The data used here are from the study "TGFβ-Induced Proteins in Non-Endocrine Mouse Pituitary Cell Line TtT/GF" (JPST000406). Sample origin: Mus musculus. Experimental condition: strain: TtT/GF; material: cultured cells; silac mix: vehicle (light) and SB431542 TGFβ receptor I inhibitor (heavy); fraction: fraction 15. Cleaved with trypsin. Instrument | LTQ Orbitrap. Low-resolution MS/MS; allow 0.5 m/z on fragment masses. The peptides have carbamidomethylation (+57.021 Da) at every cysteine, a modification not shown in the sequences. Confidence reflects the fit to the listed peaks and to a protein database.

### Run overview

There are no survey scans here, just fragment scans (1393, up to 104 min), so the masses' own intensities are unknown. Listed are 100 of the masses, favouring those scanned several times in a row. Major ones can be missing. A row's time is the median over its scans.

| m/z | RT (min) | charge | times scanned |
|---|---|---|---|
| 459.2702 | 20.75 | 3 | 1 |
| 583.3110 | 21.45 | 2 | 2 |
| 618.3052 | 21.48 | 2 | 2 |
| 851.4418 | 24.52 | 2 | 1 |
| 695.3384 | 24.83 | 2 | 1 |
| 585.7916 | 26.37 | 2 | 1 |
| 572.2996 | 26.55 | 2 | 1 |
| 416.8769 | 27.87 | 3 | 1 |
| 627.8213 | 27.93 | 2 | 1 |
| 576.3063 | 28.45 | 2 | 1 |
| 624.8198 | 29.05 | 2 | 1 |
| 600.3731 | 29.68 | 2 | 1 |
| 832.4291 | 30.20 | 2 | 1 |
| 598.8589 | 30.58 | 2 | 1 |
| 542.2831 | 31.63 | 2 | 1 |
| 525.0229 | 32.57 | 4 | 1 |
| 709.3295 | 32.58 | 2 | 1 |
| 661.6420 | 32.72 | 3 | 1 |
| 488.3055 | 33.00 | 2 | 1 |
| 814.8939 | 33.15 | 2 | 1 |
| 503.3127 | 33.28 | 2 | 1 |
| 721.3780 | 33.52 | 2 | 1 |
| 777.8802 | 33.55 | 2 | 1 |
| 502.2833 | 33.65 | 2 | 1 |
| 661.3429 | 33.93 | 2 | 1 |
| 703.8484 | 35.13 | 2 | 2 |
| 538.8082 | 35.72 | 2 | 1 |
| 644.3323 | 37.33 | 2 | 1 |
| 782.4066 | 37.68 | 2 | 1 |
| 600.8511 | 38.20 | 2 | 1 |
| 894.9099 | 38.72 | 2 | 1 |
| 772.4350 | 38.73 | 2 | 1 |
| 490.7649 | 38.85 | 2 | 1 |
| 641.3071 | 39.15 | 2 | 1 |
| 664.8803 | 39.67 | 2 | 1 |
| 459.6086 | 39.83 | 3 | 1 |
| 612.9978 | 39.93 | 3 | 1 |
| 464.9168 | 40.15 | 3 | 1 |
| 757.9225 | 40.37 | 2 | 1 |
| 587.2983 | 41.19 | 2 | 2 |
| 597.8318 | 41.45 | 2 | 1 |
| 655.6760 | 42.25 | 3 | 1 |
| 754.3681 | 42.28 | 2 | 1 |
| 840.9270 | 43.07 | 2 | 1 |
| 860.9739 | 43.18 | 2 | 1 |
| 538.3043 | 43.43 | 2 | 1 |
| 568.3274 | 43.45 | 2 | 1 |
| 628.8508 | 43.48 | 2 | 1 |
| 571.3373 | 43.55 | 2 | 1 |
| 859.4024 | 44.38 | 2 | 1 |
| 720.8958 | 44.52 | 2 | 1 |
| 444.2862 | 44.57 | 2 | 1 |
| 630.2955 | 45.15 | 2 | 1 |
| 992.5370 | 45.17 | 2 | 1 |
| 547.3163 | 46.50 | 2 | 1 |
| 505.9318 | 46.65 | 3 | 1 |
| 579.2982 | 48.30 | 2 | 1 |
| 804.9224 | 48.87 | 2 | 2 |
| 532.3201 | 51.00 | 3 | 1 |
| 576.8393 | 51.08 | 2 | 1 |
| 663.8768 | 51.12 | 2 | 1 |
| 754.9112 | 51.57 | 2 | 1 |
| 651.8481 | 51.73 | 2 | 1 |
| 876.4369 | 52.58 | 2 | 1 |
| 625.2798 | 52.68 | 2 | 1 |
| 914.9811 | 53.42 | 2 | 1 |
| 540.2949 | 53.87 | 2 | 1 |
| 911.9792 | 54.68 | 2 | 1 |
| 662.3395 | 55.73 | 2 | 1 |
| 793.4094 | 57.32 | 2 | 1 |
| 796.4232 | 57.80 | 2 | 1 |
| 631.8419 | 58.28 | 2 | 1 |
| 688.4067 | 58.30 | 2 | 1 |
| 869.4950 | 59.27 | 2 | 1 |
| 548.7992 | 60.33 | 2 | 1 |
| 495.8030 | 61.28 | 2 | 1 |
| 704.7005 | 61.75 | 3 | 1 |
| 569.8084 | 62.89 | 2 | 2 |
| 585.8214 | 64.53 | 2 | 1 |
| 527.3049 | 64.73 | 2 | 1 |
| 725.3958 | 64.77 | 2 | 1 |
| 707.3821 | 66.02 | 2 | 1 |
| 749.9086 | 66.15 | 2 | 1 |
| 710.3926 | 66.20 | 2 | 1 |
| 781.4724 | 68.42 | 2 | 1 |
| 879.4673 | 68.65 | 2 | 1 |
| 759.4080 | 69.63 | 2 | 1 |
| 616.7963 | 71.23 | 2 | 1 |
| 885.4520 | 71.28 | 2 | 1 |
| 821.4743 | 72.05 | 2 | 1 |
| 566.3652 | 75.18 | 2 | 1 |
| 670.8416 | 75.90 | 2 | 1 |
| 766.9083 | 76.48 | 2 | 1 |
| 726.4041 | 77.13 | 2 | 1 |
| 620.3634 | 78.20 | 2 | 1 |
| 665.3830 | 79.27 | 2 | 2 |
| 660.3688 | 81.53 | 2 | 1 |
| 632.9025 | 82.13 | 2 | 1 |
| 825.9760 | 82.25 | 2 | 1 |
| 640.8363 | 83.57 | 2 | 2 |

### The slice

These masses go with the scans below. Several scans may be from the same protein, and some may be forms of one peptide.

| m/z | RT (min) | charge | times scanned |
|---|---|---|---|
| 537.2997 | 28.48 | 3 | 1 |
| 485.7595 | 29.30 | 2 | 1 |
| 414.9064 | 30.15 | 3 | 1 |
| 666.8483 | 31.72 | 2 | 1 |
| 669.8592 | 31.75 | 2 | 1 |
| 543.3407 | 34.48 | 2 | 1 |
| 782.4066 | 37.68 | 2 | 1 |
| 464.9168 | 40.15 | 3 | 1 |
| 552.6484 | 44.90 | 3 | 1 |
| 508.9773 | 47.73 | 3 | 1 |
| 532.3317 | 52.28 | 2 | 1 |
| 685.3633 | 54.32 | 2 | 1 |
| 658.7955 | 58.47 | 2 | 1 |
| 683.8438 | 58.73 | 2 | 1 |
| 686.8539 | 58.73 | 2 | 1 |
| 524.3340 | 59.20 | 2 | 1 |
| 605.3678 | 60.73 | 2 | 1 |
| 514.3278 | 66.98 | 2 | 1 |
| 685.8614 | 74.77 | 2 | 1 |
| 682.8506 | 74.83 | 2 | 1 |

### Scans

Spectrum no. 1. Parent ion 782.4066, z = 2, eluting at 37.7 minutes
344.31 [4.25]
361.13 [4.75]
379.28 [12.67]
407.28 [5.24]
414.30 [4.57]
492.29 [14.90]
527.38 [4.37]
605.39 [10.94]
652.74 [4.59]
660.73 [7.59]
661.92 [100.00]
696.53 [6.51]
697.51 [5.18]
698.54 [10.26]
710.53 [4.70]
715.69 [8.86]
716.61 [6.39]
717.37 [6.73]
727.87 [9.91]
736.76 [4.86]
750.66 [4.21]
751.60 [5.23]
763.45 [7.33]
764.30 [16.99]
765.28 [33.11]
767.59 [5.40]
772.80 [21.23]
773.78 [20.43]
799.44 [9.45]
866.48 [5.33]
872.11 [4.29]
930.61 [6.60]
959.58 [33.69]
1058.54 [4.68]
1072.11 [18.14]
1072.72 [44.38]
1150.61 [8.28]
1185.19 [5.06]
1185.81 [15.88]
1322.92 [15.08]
Proposed sequence: IQHILCTGNLCTK(+6.02) 99%
From: Vacuolar protein sorting-associated protein 29 (Vps29, Q9QZ88)
Annotation: 361.13 = b3-H2O+, 379.28 = b3+, 414.30 = y3+, 492.29 = b4+, 527.38 = y4+, 605.39 = b5+, 661.92 = y11++, 698.54 = y6+, 765.28 = b6+, 799.44 = y7+, 866.48 = b7+, 959.58 = y8+, 1072.72 = y9+, 1150.61 = b10+, 1185.81 = y10+, 1322.92 = y11+

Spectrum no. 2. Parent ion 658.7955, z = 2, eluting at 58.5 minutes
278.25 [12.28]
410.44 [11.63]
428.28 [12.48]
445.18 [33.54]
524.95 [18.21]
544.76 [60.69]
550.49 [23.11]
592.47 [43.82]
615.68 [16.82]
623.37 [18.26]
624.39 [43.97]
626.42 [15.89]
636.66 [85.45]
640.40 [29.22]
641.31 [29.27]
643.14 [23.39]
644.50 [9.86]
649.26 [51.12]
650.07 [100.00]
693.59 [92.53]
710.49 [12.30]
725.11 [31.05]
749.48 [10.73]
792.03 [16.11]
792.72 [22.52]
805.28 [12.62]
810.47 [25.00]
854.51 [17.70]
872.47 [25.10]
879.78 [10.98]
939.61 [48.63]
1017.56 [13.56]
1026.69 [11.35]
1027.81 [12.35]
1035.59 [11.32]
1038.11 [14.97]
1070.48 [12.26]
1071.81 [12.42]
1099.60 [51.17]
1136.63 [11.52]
Proposed sequence: GCCFVTFYTR(+6.02) 99%
From: CUGBP Elav-like family member 1 (Celf1, P28659) (or a close relative)
Annotation: 428.28 = y3-NH3+, 445.18 = y3+, 550.49 = y8++, 592.47 = y4+, 624.39 = b5+, 650.07 = precursor-H2O++, 693.59 = y5+, 792.72 = y6+, 854.51 = b7-H2O+, 872.47 = b7+, 939.61 = y7+, 1017.56 = b8-H2O+, 1035.59 = b8+, 1099.60 = y8+, 1136.63 = b9+

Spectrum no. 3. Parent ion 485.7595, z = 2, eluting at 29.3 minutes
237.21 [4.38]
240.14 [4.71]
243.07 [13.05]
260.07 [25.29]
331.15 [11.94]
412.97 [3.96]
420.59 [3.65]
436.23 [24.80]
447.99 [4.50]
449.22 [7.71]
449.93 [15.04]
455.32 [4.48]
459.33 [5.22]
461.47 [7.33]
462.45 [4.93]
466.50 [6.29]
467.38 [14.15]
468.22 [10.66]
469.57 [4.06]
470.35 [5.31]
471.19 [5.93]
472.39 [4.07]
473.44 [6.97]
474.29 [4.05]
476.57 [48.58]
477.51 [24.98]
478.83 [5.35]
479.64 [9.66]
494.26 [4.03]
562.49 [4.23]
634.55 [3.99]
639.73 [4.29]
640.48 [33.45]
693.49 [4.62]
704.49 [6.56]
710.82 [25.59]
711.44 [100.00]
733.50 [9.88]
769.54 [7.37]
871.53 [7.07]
Proposed sequence: VCAYGPGLK(+6.02) 99%
From: Filamin-C (Flnc, Q8VHX6)
Annotation: 260.07 = b2+, 331.15 = b3+, 436.23 = y8++, 459.33 = y5-H2O+, 476.57 = precursor-H2O++, 494.26 = b4+, 640.48 = y6+, 693.49 = y7-H2O+, 711.44 = y7+, 871.53 = y8+

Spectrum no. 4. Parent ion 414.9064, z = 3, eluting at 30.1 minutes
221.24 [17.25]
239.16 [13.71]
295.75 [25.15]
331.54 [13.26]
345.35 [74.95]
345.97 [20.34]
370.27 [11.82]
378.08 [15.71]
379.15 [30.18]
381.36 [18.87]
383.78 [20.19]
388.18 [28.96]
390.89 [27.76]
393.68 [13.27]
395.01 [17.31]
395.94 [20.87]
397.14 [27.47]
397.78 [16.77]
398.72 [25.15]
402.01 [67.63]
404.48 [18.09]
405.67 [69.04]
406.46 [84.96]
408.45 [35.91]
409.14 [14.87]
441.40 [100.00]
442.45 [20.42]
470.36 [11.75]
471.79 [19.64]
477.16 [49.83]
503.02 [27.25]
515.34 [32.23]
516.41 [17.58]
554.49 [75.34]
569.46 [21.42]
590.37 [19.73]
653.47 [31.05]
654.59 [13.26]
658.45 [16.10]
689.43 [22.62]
Proposed sequence: THTHIVIPYR(+6.02) 99%
From: Amyloid-beta precursor protein (App, P12023)
Annotation: 221.24 = y3++ or b2-H2O+, 239.16 = b2+, 295.75 = b5++, 345.35 = b6++, 383.78 = y6++, 402.01 = b7++, 409.14 = precursor-H2O+++, 441.40 = y3+, 442.45 = y3+ isotope, 477.16 = b4+, 503.02 = y8++, 554.49 = y4+, 590.37 = b5+, 653.47 = y5+, 654.59 = y5+ isotope, 689.43 = b6+

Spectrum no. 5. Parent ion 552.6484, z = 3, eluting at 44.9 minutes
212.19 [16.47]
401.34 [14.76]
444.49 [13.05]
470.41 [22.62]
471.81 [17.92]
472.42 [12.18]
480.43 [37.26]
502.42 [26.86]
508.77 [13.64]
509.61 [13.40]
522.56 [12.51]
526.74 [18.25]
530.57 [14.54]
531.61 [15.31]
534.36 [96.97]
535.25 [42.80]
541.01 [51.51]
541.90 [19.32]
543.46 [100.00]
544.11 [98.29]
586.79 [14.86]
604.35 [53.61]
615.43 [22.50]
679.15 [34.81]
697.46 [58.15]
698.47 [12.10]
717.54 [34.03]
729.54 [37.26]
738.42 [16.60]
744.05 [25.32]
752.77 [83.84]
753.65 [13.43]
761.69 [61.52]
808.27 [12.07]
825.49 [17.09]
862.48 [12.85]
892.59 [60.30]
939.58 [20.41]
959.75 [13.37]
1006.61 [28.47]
Proposed sequence: K(+6.02)QVEILNQYPHFK(+6.02) 99%
From: Epoxide hydrolase 1 (Ephx1, Q9D379)
Annotation: 470.41 = y7++, 480.43 = b8++, 526.74 = y8++, 534.36 = y4+, 535.25 = y4+ isotope, 604.35 = b5+, 679.15 = b11++, 697.46 = y5+, 698.47 = y5+ isotope, 717.54 = b6+, 752.77 = b12++, 761.69 = y12++, 825.49 = y6+, 939.58 = y7+, 959.75 = b8+

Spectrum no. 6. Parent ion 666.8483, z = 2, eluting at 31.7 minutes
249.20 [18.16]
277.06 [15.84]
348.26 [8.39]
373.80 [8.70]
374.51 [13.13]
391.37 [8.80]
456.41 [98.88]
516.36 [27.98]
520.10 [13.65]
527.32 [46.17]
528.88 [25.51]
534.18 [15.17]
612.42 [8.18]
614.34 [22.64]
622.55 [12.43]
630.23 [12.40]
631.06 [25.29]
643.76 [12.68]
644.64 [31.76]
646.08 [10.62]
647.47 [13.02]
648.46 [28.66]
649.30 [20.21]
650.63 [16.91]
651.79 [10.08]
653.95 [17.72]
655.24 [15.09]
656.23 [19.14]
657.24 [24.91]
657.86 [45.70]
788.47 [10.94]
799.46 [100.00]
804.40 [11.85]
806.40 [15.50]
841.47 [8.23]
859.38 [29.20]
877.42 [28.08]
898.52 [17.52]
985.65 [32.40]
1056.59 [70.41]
Proposed sequence: YIASVQGSAPSPR 99%
From: E3 SUMO-protein ligase RanBP2 (Ranbp2, Q9ERU9)
Annotation: 249.20 = a2+, 277.06 = b2+, 348.26 = b3+, 456.41 = y4+, 516.36 = b5-H2O+, 527.32 = y5+, 528.88 = y11++, 534.18 = b5+, 614.34 = y6+, 657.86 = precursor-H2O++, 788.47 = b8-H2O+, 799.46 = y8+, 806.40 = b8+, 859.38 = b9-H2O+, 877.42 = b9+, 898.52 = y9+, 985.65 = y10+, 1056.59 = y11+

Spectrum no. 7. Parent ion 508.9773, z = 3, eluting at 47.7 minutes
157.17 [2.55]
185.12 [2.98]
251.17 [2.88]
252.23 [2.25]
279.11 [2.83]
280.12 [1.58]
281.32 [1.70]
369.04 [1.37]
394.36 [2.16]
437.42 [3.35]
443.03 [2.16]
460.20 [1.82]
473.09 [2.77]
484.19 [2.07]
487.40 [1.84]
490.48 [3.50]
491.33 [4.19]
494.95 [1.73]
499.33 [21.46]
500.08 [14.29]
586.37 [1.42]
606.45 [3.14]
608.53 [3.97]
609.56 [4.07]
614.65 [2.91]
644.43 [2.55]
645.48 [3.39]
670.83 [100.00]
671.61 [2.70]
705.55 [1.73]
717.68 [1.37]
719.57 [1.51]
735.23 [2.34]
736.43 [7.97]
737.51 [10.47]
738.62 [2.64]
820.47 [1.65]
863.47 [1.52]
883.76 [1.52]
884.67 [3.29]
Proposed sequence: AIIK(+6.02)PQYVDQIPK(+6.02) 65% / other 35%
From: ATP-binding cassette sub-family E member 1 (Abce1, P61222), if the peptide is right
Annotation: 157.17 = a2+, 185.12 = b2+, 491.33 = y4+, 606.45 = y5+, 614.65 = y10++, 670.83 = y11++, 820.47 = b7+

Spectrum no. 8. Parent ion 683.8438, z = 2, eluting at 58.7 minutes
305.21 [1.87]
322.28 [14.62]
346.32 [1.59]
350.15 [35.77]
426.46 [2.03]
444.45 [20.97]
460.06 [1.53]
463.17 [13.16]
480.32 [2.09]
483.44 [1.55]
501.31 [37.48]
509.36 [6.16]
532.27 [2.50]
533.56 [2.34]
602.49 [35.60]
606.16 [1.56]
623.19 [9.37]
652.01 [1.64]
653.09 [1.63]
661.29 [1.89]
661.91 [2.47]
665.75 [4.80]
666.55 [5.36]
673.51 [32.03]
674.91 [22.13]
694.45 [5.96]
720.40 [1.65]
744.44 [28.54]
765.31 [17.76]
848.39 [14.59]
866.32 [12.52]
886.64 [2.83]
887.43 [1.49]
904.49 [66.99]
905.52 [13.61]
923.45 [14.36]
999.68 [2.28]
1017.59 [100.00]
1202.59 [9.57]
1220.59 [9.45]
Proposed sequence: YWLCAATGPSIK 99%
From: Small ribosomal subunit protein RACK1 (Rack1, P68040)
Annotation: 322.28 = a2+, 350.15 = b2+, 444.45 = y4+ or y9-NH3++, 463.17 = b3+, 501.31 = y5+, 509.36 = y10++, 602.49 = y6+ or y11++, 623.19 = b4+, 673.51 = y7+, 674.91 = precursor-H2O++, 694.45 = b5+, 744.44 = y8+, 765.31 = b6+, 848.39 = b7-H2O+, 866.32 = b7+, 886.64 = y9-H2O+, 904.49 = y9+, 905.52 = y9+ isotope, 923.45 = b8+, 999.68 = y10-H2O+, 1017.59 = y10+, 1202.59 = b11-H2O+, 1220.59 = b11+

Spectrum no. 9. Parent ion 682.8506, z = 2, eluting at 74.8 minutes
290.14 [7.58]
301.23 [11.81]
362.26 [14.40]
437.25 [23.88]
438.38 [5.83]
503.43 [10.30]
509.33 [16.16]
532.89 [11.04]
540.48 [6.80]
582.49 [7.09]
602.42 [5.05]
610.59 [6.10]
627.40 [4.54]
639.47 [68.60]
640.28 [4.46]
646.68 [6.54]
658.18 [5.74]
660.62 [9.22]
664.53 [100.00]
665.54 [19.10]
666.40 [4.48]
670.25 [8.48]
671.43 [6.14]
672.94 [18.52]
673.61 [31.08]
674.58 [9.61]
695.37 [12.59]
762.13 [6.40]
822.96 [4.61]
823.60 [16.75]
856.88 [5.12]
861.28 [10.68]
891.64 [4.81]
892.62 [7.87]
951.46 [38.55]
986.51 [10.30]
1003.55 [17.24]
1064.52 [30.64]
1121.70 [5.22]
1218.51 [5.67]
Proposed sequence: SNVIQQWFSQK 99%
From: CD109 antigen (Cd109, Q8R422)
Annotation: 301.23 = b3+, 362.26 = y3+, 509.33 = y4+, 532.89 = y8++, 582.49 = y9++, 639.47 = y10++, 670.25 = b6+, 673.61 = precursor-H2O++, 695.37 = y5+, 823.60 = y6+, 951.46 = y7+, 986.51 = b8-NH3+, 1003.55 = b8+, 1064.52 = y8+, 1218.51 = b10+

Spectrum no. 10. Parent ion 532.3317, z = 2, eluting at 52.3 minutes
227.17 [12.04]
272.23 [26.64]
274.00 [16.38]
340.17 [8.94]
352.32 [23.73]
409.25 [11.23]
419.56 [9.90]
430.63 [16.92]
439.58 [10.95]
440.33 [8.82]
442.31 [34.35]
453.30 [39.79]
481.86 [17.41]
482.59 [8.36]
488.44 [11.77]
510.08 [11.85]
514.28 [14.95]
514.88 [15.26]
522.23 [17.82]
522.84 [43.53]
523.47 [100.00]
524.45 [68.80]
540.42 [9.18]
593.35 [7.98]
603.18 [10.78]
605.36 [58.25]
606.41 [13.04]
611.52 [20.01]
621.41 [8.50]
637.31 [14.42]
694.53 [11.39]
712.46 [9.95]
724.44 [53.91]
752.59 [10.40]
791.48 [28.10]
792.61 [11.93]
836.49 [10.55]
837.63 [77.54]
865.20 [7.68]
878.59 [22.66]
Proposed sequence: ILISLATGNR(+6.02) 99%
From: Annexin A6 (Anxa6, P14824)
Annotation: 227.17 = b2+, 340.17 = b3+, 352.32 = y3+, 409.25 = b4-H2O+, 419.56 = y8++, 453.30 = y4+, 523.47 = precursor-H2O++, 540.42 = b5+, 593.35 = b6-H2O+, 611.52 = b6+, 637.31 = y6+, 694.53 = b7-H2O+, 712.46 = b7+, 724.44 = y7+, 837.63 = y8+

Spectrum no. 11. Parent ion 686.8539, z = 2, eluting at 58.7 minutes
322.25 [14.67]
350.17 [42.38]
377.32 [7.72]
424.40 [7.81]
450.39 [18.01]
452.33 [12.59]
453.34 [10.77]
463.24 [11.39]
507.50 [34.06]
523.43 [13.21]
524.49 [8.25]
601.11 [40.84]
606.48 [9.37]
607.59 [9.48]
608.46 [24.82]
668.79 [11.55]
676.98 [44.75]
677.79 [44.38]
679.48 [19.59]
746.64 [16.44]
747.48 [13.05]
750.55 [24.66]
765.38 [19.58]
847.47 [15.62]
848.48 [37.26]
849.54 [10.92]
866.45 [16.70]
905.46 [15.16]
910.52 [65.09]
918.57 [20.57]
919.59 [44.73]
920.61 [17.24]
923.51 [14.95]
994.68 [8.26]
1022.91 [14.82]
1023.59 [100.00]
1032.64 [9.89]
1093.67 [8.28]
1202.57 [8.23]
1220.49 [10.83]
Compared with scan 8, this peptide measures about 6.02 Da heavier. Shared peaks include scan 8's b2+, b3+, b6+, b7+ and b8+. Moved by the same mass: scan 8's y5+ to 507.50, y7+ to 679.48, y8+ to 750.55, y9+ to 910.52, y10+ to 1023.59.
Proposed sequence: YWLCAATGPSIK(+6.02) 99%
From: Small ribosomal subunit protein RACK1 (Rack1, P68040)
Annotation: 322.25 = a2+, 350.17 = b2+, 450.39 = y4+, 463.24 = b3+, 507.50 = y5+, 608.46 = y6+, 679.48 = y7+, 750.55 = y8+, 765.38 = b6+, 848.48 = b7-H2O+, 849.54 = b7-H2O+ isotope, 866.45 = b7+, 905.46 = b8-H2O+, 910.52 = y9+, 923.51 = b8+, 1023.59 = y10+, 1202.57 = b11-H2O+

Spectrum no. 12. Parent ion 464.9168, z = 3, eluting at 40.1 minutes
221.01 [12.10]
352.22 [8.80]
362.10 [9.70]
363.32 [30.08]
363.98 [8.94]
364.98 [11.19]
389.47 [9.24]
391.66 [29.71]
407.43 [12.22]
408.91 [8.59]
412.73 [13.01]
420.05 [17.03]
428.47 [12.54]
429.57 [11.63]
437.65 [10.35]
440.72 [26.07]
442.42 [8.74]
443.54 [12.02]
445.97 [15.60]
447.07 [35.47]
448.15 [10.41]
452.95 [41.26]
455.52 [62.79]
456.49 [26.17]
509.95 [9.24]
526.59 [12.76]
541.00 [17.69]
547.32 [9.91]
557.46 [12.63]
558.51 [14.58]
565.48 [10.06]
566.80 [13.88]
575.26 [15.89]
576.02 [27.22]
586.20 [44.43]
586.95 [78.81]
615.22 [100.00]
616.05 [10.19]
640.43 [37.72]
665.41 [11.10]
Proposed sequence: YGGPQHIVGSPFK(+6.02) 99%
From: Filamin-C (Flnc, Q8VHX6)
Annotation: 221.01 = b2+, 445.97 = y8++, 455.52 = b9++, 509.95 = y9++, 547.32 = b11++, 558.51 = y10++, 586.95 = y11++, 615.22 = y12++, 640.43 = y6+

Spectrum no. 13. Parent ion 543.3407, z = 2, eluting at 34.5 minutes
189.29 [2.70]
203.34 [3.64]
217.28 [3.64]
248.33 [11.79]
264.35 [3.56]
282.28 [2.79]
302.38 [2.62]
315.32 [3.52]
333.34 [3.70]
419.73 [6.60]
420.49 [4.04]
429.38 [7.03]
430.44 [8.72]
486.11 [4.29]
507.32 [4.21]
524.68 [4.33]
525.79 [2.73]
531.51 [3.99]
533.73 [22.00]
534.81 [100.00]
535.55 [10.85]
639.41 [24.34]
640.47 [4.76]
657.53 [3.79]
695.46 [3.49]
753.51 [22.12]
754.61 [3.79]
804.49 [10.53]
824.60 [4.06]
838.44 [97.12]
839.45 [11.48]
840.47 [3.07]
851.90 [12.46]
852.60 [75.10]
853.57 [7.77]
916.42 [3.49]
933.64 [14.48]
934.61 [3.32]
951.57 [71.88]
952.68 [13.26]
Proposed sequence: K(+6.02)VVNPLFEK(+6.02) 99%
From: Large ribosomal subunit protein eL8 (Rpl7a, P12970)
Annotation: 217.28 = b2-NH3+, 282.28 = y2+, 315.32 = b3-H2O+, 333.34 = b3+, 430.44 = b4-NH3+, 534.81 = precursor-H2O++, 639.41 = y5+, 657.53 = b6+, 753.51 = y6+, 754.61 = y6+ isotope, 804.49 = b7+, 852.60 = y7+, 853.57 = y7+ isotope, 933.64 = b8+, 951.57 = y8+, 952.68 = y8+ isotope

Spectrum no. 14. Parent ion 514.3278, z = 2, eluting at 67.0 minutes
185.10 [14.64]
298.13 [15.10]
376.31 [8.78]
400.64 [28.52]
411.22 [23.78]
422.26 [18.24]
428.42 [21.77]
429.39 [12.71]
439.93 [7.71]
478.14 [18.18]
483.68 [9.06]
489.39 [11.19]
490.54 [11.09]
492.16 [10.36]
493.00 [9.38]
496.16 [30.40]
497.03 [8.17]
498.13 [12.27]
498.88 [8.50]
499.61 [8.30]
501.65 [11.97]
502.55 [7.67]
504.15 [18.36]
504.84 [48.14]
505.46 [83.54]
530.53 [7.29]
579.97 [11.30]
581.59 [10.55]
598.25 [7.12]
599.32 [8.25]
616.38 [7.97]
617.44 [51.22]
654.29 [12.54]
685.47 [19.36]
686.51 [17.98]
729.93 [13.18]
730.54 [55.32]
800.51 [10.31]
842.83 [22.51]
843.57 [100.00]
Proposed sequence: ALLLSTYIK(+6.02) 99%
From: AP-2 complex subunit alpha-2 (Ap2a2, P17427) (or a close relative)
Annotation: 185.10 = b2+, 298.13 = b3+, 411.22 = b4+ or y3-H2O+, 422.26 = y7++, 505.46 = precursor-H2O++, 530.53 = y4+, 599.32 = b6+, 617.44 = y5+, 730.54 = y6+, 843.57 = y7+

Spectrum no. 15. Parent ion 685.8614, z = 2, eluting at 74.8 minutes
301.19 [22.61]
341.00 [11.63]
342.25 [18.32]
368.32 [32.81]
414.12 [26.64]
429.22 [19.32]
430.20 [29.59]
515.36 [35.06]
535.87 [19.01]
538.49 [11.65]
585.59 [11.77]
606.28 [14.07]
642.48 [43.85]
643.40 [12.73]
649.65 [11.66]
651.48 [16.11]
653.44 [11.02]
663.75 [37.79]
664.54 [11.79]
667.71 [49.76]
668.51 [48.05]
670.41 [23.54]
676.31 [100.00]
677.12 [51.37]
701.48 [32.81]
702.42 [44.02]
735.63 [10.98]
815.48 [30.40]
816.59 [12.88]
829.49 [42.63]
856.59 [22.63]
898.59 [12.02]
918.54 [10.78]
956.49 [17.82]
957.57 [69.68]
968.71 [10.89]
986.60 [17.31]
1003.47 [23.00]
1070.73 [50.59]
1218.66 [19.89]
Compared with scan 9, this peptide measures about 6.02 Da heavier. Recurring here: scan 9's b3+, b6+, b8+ and b10+. Moved by the same mass: scan 9's y3+ to 368.32, y4+ to 515.36, y5+ to 701.48, y6+ to 829.49, y7+ to 957.57.
Proposed sequence: SNVIQQWFSQK(+6.02) 99%
From: CD109 antigen (Cd109, Q8R422)
Annotation: 301.19 = b3+, 342.25 = y5-H2O++, 368.32 = y3+, 515.36 = y4+, 535.87 = y8++, 585.59 = y9++, 642.48 = y10++, 653.44 = b6-NH3+, 670.41 = b6+, 701.48 = y5+, 829.49 = y6+, 856.59 = b7+, 957.57 = y7+, 986.60 = b8-NH3+, 1003.47 = b8+, 1070.73 = y8+, 1218.66 = b10+

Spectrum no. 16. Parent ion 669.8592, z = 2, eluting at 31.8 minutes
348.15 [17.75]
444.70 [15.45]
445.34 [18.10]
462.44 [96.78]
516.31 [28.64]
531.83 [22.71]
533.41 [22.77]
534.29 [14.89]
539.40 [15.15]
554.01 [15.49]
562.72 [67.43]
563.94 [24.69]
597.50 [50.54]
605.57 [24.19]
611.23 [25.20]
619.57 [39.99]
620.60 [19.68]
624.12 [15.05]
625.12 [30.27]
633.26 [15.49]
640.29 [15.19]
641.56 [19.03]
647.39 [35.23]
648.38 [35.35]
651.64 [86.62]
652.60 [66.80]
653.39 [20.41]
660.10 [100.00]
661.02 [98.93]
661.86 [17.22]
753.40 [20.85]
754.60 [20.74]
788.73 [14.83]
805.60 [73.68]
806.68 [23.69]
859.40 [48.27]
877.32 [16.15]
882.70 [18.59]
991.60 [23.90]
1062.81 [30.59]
Relative to scan 6, this peptide measures about 6.02 Da heavier. Shared peaks include that scan's b3+. Moved by the same mass: scan 6's y4+ to 462.44, y5+ to 533.41, y8+ to 805.60, y10+ to 991.60, y11+ to 1062.81.
Proposed sequence: YIASVQGSAPSPR(+6.02) 99%
From: E3 SUMO-protein ligase RanBP2 (Ranbp2, Q9ERU9)
Annotation: 348.15 = b3+, 445.34 = y4-NH3+, 462.44 = y4+, 516.31 = b5-H2O+ or y5-NH3+, 533.41 = y5+, 805.60 = y8+, 991.60 = y10+, 1062.81 = y11+

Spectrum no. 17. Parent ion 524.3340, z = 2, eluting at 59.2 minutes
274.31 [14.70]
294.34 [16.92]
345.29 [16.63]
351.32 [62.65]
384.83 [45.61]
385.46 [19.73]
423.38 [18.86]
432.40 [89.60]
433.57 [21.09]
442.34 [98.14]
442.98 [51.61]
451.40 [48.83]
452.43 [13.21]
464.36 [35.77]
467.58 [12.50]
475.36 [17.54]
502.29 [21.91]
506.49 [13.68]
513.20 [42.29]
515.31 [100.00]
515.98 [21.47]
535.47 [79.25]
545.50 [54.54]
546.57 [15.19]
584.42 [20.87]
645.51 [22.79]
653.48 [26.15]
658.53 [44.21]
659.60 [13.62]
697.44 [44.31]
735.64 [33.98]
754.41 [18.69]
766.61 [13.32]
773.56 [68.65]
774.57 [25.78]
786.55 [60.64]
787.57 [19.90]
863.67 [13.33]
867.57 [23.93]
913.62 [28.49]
Proposed sequence: ALQSLALGLR(+6.02) 99%
From: Ras GTPase-activating-like protein IQGAP1 (Iqgap1, Q9JKF1)
Annotation: 294.34 = y2+, 351.32 = y3+, 432.40 = y8++, 464.36 = y4+, 515.31 = precursor-H2O++, 535.47 = y5+, 584.42 = b6+, 697.44 = b7+, 735.64 = y7+, 754.41 = b8+, 863.67 = y8+, 867.57 = b9+

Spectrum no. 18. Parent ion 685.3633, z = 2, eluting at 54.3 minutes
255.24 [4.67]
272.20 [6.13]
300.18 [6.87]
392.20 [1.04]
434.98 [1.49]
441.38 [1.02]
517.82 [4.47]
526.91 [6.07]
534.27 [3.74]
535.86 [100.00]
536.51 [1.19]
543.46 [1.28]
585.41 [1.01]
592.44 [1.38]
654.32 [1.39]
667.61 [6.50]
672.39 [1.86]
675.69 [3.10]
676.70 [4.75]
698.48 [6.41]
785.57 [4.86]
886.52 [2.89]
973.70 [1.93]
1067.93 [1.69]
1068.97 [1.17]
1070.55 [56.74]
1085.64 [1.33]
Proposed sequence: WLPSTSPVTGYR(+6.02) 99%
From: Fibronectin (Fn1, P11276)
Annotation: 272.20 = a2+, 300.18 = b2+, 526.91 = y10-H2O++, 535.86 = y10++, 672.39 = b6+, 698.48 = y6+, 785.57 = y7+, 886.52 = y8+, 1070.55 = y10+

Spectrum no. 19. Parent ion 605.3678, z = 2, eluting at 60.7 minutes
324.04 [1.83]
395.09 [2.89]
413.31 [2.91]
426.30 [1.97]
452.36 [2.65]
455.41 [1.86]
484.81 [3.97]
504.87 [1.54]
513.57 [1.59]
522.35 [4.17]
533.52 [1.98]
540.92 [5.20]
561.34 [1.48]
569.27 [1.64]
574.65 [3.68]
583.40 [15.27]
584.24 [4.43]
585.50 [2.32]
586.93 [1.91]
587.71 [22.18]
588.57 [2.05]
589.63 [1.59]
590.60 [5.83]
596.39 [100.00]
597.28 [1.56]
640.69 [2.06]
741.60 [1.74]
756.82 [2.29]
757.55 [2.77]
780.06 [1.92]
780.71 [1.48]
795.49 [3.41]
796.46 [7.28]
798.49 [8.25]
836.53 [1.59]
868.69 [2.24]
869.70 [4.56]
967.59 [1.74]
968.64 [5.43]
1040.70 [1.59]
Proposed sequence: QIVAGTNLFIK(+6.02) 99%
From: Cystatin-B (Cstb, Q62426)
Annotation: 413.31 = y3+, 452.36 = b5-NH3+, 484.81 = y9++, 596.39 = precursor-H2O++, 798.49 = y7+, 869.70 = y8+, 968.64 = y9+

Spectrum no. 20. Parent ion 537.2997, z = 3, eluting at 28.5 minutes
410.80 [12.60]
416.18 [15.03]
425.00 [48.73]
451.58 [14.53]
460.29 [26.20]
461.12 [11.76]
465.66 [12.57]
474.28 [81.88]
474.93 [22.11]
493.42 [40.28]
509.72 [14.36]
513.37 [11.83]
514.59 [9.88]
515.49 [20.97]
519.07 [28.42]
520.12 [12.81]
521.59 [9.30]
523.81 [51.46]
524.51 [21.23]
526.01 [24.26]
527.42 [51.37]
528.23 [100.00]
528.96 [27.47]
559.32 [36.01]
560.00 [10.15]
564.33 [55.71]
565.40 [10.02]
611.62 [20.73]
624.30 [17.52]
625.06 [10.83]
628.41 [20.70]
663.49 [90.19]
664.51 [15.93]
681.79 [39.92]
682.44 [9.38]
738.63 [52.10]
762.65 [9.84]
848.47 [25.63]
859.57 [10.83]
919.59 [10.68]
Proposed sequence: K(+6.02)LDYGQHVVAGTPGR(+6.02) 99%
From: Eukaryotic initiation factor 4A-III (Eif4a3, Q91VC3)
Annotation: 425.00 = b7++, 474.28 = b8++, 493.42 = y5+, 523.81 = b9++, 559.32 = b10++, 564.33 = y6+, 565.40 = y6+ isotope, 624.30 = y12++, 663.49 = y7+, 664.51 = y7+ isotope, 681.79 = y13++, 738.63 = y14++, 762.65 = y8+, 848.47 = b7+

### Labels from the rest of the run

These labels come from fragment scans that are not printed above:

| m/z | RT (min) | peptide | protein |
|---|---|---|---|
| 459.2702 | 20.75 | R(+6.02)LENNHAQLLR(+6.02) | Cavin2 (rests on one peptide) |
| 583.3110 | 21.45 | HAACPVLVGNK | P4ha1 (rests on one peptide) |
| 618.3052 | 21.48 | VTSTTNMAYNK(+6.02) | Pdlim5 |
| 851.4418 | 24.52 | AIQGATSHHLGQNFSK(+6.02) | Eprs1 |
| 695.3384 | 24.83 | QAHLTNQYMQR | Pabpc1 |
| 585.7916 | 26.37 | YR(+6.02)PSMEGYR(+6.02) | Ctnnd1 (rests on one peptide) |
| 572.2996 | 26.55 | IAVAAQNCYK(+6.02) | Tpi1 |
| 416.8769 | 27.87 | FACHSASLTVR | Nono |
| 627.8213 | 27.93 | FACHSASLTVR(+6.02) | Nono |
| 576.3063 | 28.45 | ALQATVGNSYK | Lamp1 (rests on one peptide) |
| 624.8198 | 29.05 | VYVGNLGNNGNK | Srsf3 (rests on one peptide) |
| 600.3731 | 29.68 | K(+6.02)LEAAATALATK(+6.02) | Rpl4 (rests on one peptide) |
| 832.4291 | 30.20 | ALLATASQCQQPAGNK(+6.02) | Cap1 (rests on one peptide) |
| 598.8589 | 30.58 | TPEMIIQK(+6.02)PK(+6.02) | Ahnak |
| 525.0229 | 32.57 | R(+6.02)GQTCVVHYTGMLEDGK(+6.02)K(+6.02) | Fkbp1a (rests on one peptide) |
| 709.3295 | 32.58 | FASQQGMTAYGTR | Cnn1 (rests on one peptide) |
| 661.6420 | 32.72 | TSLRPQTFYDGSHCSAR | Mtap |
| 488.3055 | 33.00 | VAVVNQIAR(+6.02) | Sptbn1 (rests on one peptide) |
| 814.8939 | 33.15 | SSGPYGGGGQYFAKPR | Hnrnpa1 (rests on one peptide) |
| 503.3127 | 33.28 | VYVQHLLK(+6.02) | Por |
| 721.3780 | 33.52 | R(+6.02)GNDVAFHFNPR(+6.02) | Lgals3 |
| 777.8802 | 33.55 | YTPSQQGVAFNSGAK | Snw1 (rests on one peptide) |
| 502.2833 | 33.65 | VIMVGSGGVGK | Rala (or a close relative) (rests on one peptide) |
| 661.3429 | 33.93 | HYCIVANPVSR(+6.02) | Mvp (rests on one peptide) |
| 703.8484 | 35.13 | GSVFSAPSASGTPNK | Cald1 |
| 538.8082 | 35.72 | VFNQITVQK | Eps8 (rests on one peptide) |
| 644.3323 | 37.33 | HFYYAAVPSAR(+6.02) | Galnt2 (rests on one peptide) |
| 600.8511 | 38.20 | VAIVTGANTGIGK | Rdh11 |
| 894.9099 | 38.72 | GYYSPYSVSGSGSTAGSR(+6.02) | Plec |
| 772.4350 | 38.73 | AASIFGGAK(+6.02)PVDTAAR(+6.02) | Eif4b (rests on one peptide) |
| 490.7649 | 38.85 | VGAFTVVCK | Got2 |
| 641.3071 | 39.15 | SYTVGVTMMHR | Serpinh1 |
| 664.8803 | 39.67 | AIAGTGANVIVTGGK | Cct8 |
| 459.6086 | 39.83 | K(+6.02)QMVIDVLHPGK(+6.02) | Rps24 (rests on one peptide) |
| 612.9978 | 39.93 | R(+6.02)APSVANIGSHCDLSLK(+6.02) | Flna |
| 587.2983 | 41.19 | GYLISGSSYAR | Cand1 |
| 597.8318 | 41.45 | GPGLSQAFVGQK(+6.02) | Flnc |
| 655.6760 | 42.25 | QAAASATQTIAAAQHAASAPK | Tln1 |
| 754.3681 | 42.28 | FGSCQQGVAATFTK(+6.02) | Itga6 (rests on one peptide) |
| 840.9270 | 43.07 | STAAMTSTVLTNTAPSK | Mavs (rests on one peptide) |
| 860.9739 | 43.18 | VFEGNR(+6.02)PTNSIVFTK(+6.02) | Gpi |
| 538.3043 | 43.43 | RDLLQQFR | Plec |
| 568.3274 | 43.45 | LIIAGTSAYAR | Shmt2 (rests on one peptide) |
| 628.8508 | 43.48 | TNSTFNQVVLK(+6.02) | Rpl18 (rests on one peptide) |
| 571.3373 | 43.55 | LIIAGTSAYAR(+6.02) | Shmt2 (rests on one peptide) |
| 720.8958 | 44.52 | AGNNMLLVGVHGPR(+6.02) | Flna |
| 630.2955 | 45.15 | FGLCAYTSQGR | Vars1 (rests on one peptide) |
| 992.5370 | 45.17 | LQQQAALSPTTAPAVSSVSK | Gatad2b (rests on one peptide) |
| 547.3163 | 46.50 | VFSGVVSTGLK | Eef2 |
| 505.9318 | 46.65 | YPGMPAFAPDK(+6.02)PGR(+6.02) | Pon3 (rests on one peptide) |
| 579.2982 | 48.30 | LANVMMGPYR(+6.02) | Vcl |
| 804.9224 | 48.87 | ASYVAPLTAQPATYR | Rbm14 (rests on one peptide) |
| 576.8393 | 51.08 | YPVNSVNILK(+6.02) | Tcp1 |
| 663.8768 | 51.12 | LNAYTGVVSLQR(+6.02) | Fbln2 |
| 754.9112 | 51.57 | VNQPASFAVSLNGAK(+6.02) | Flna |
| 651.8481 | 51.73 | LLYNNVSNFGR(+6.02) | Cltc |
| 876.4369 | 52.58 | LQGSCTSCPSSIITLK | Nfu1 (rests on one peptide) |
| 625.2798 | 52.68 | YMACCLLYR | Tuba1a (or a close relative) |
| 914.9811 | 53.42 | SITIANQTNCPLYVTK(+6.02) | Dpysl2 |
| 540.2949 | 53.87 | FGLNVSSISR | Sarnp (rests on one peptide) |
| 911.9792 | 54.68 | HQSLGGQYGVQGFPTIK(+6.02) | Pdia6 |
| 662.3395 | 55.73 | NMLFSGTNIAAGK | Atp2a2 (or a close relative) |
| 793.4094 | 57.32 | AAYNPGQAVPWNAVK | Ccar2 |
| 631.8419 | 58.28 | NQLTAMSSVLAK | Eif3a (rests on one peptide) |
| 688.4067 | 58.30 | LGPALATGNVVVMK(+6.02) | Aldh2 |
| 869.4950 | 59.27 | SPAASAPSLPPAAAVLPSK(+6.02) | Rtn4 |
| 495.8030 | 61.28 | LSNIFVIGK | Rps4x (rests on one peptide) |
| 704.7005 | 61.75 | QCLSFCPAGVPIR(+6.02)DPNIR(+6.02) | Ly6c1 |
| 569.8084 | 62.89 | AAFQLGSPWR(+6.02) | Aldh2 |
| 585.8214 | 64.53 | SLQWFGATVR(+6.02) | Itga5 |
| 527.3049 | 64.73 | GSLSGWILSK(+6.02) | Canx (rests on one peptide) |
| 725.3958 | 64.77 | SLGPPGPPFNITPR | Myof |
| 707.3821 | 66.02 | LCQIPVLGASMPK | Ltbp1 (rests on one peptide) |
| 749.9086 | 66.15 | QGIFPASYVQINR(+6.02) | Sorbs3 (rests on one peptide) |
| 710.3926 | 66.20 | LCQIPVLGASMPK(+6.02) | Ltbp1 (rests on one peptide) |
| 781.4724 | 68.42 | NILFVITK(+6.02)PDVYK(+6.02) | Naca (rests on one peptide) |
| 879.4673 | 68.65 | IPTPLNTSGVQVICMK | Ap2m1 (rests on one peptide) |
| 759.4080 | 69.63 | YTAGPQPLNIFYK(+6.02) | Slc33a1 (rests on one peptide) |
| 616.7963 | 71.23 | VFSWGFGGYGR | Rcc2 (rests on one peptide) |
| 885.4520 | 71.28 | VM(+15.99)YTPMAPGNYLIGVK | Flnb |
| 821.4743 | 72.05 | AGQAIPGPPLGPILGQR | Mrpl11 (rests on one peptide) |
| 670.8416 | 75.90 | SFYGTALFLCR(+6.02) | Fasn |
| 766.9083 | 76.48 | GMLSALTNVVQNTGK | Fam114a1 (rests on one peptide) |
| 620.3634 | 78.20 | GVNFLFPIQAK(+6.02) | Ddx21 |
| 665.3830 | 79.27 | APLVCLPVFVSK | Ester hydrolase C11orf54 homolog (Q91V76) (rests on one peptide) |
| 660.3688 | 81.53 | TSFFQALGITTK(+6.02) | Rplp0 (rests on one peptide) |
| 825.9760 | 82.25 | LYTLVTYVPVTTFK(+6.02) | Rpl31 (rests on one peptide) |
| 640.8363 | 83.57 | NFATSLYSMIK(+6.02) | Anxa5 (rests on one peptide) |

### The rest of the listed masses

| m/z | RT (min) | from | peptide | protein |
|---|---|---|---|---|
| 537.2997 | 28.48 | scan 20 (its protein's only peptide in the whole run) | K(+6.02)LDYGQHVVAGTPGR(+6.02) | Eif4a3 (rests on one peptide) |
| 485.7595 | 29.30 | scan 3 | VCAYGPGLK(+6.02) | Flnc |
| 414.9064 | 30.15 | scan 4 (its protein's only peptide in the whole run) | THTHIVIPYR(+6.02) | App (rests on one peptide) |
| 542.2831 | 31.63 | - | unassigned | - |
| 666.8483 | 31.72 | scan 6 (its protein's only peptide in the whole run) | YIASVQGSAPSPR | Ranbp2 (rests on one peptide) |
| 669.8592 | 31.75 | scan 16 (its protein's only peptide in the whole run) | YIASVQGSAPSPR(+6.02) | Ranbp2 (rests on one peptide) |
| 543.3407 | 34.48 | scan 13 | K(+6.02)VVNPLFEK(+6.02) | Rpl7a |
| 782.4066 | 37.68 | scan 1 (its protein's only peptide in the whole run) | IQHILCTGNLCTK(+6.02) | Vps29 (rests on one peptide) |
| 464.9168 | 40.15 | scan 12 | YGGPQHIVGSPFK(+6.02) | Flnc |
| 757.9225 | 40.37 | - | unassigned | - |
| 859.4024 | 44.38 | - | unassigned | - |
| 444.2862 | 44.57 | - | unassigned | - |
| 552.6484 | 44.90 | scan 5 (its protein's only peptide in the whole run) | K(+6.02)QVEILNQYPHFK(+6.02) | Ephx1 (rests on one peptide) |
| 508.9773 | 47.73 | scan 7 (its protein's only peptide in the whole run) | AIIK(+6.02)PQYVDQIPK(+6.02) (uncertain) | Abce1, if the peptide is right (rests on one peptide) |
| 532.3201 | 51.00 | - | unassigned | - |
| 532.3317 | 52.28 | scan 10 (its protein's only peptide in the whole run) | ILISLATGNR(+6.02) | Anxa6 (rests on one peptide) |
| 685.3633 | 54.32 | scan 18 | WLPSTSPVTGYR(+6.02) | Fn1 |
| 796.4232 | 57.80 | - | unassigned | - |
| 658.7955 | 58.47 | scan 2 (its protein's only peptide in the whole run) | GCCFVTFYTR(+6.02) | Celf1 (or a close relative) (rests on one peptide) |
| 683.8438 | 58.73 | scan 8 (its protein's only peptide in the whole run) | YWLCAATGPSIK | Rack1 (rests on one peptide) |
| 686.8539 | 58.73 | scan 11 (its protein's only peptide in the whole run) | YWLCAATGPSIK(+6.02) | Rack1 (rests on one peptide) |
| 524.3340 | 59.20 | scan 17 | ALQSLALGLR(+6.02) | Iqgap1 |
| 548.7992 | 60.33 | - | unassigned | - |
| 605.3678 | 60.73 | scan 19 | QIVAGTNLFIK(+6.02) | Cstb |
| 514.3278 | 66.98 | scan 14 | ALLLSTYIK(+6.02) | Ap2a2 (or a close relative) |
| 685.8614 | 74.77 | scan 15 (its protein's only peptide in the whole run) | SNVIQQWFSQK(+6.02) | Cd109 (rests on one peptide) |
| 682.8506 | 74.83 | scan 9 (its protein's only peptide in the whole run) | SNVIQQWFSQK | Cd109 (rests on one peptide) |
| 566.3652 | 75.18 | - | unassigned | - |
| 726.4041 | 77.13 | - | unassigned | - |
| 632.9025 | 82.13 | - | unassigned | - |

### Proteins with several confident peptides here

- Scans 3 and 12: 2 peptides of Filamin-C (Flnc, Q8VHX6). These scans cover residues 1066-1074 and 2578-2590 of its 2726 residues.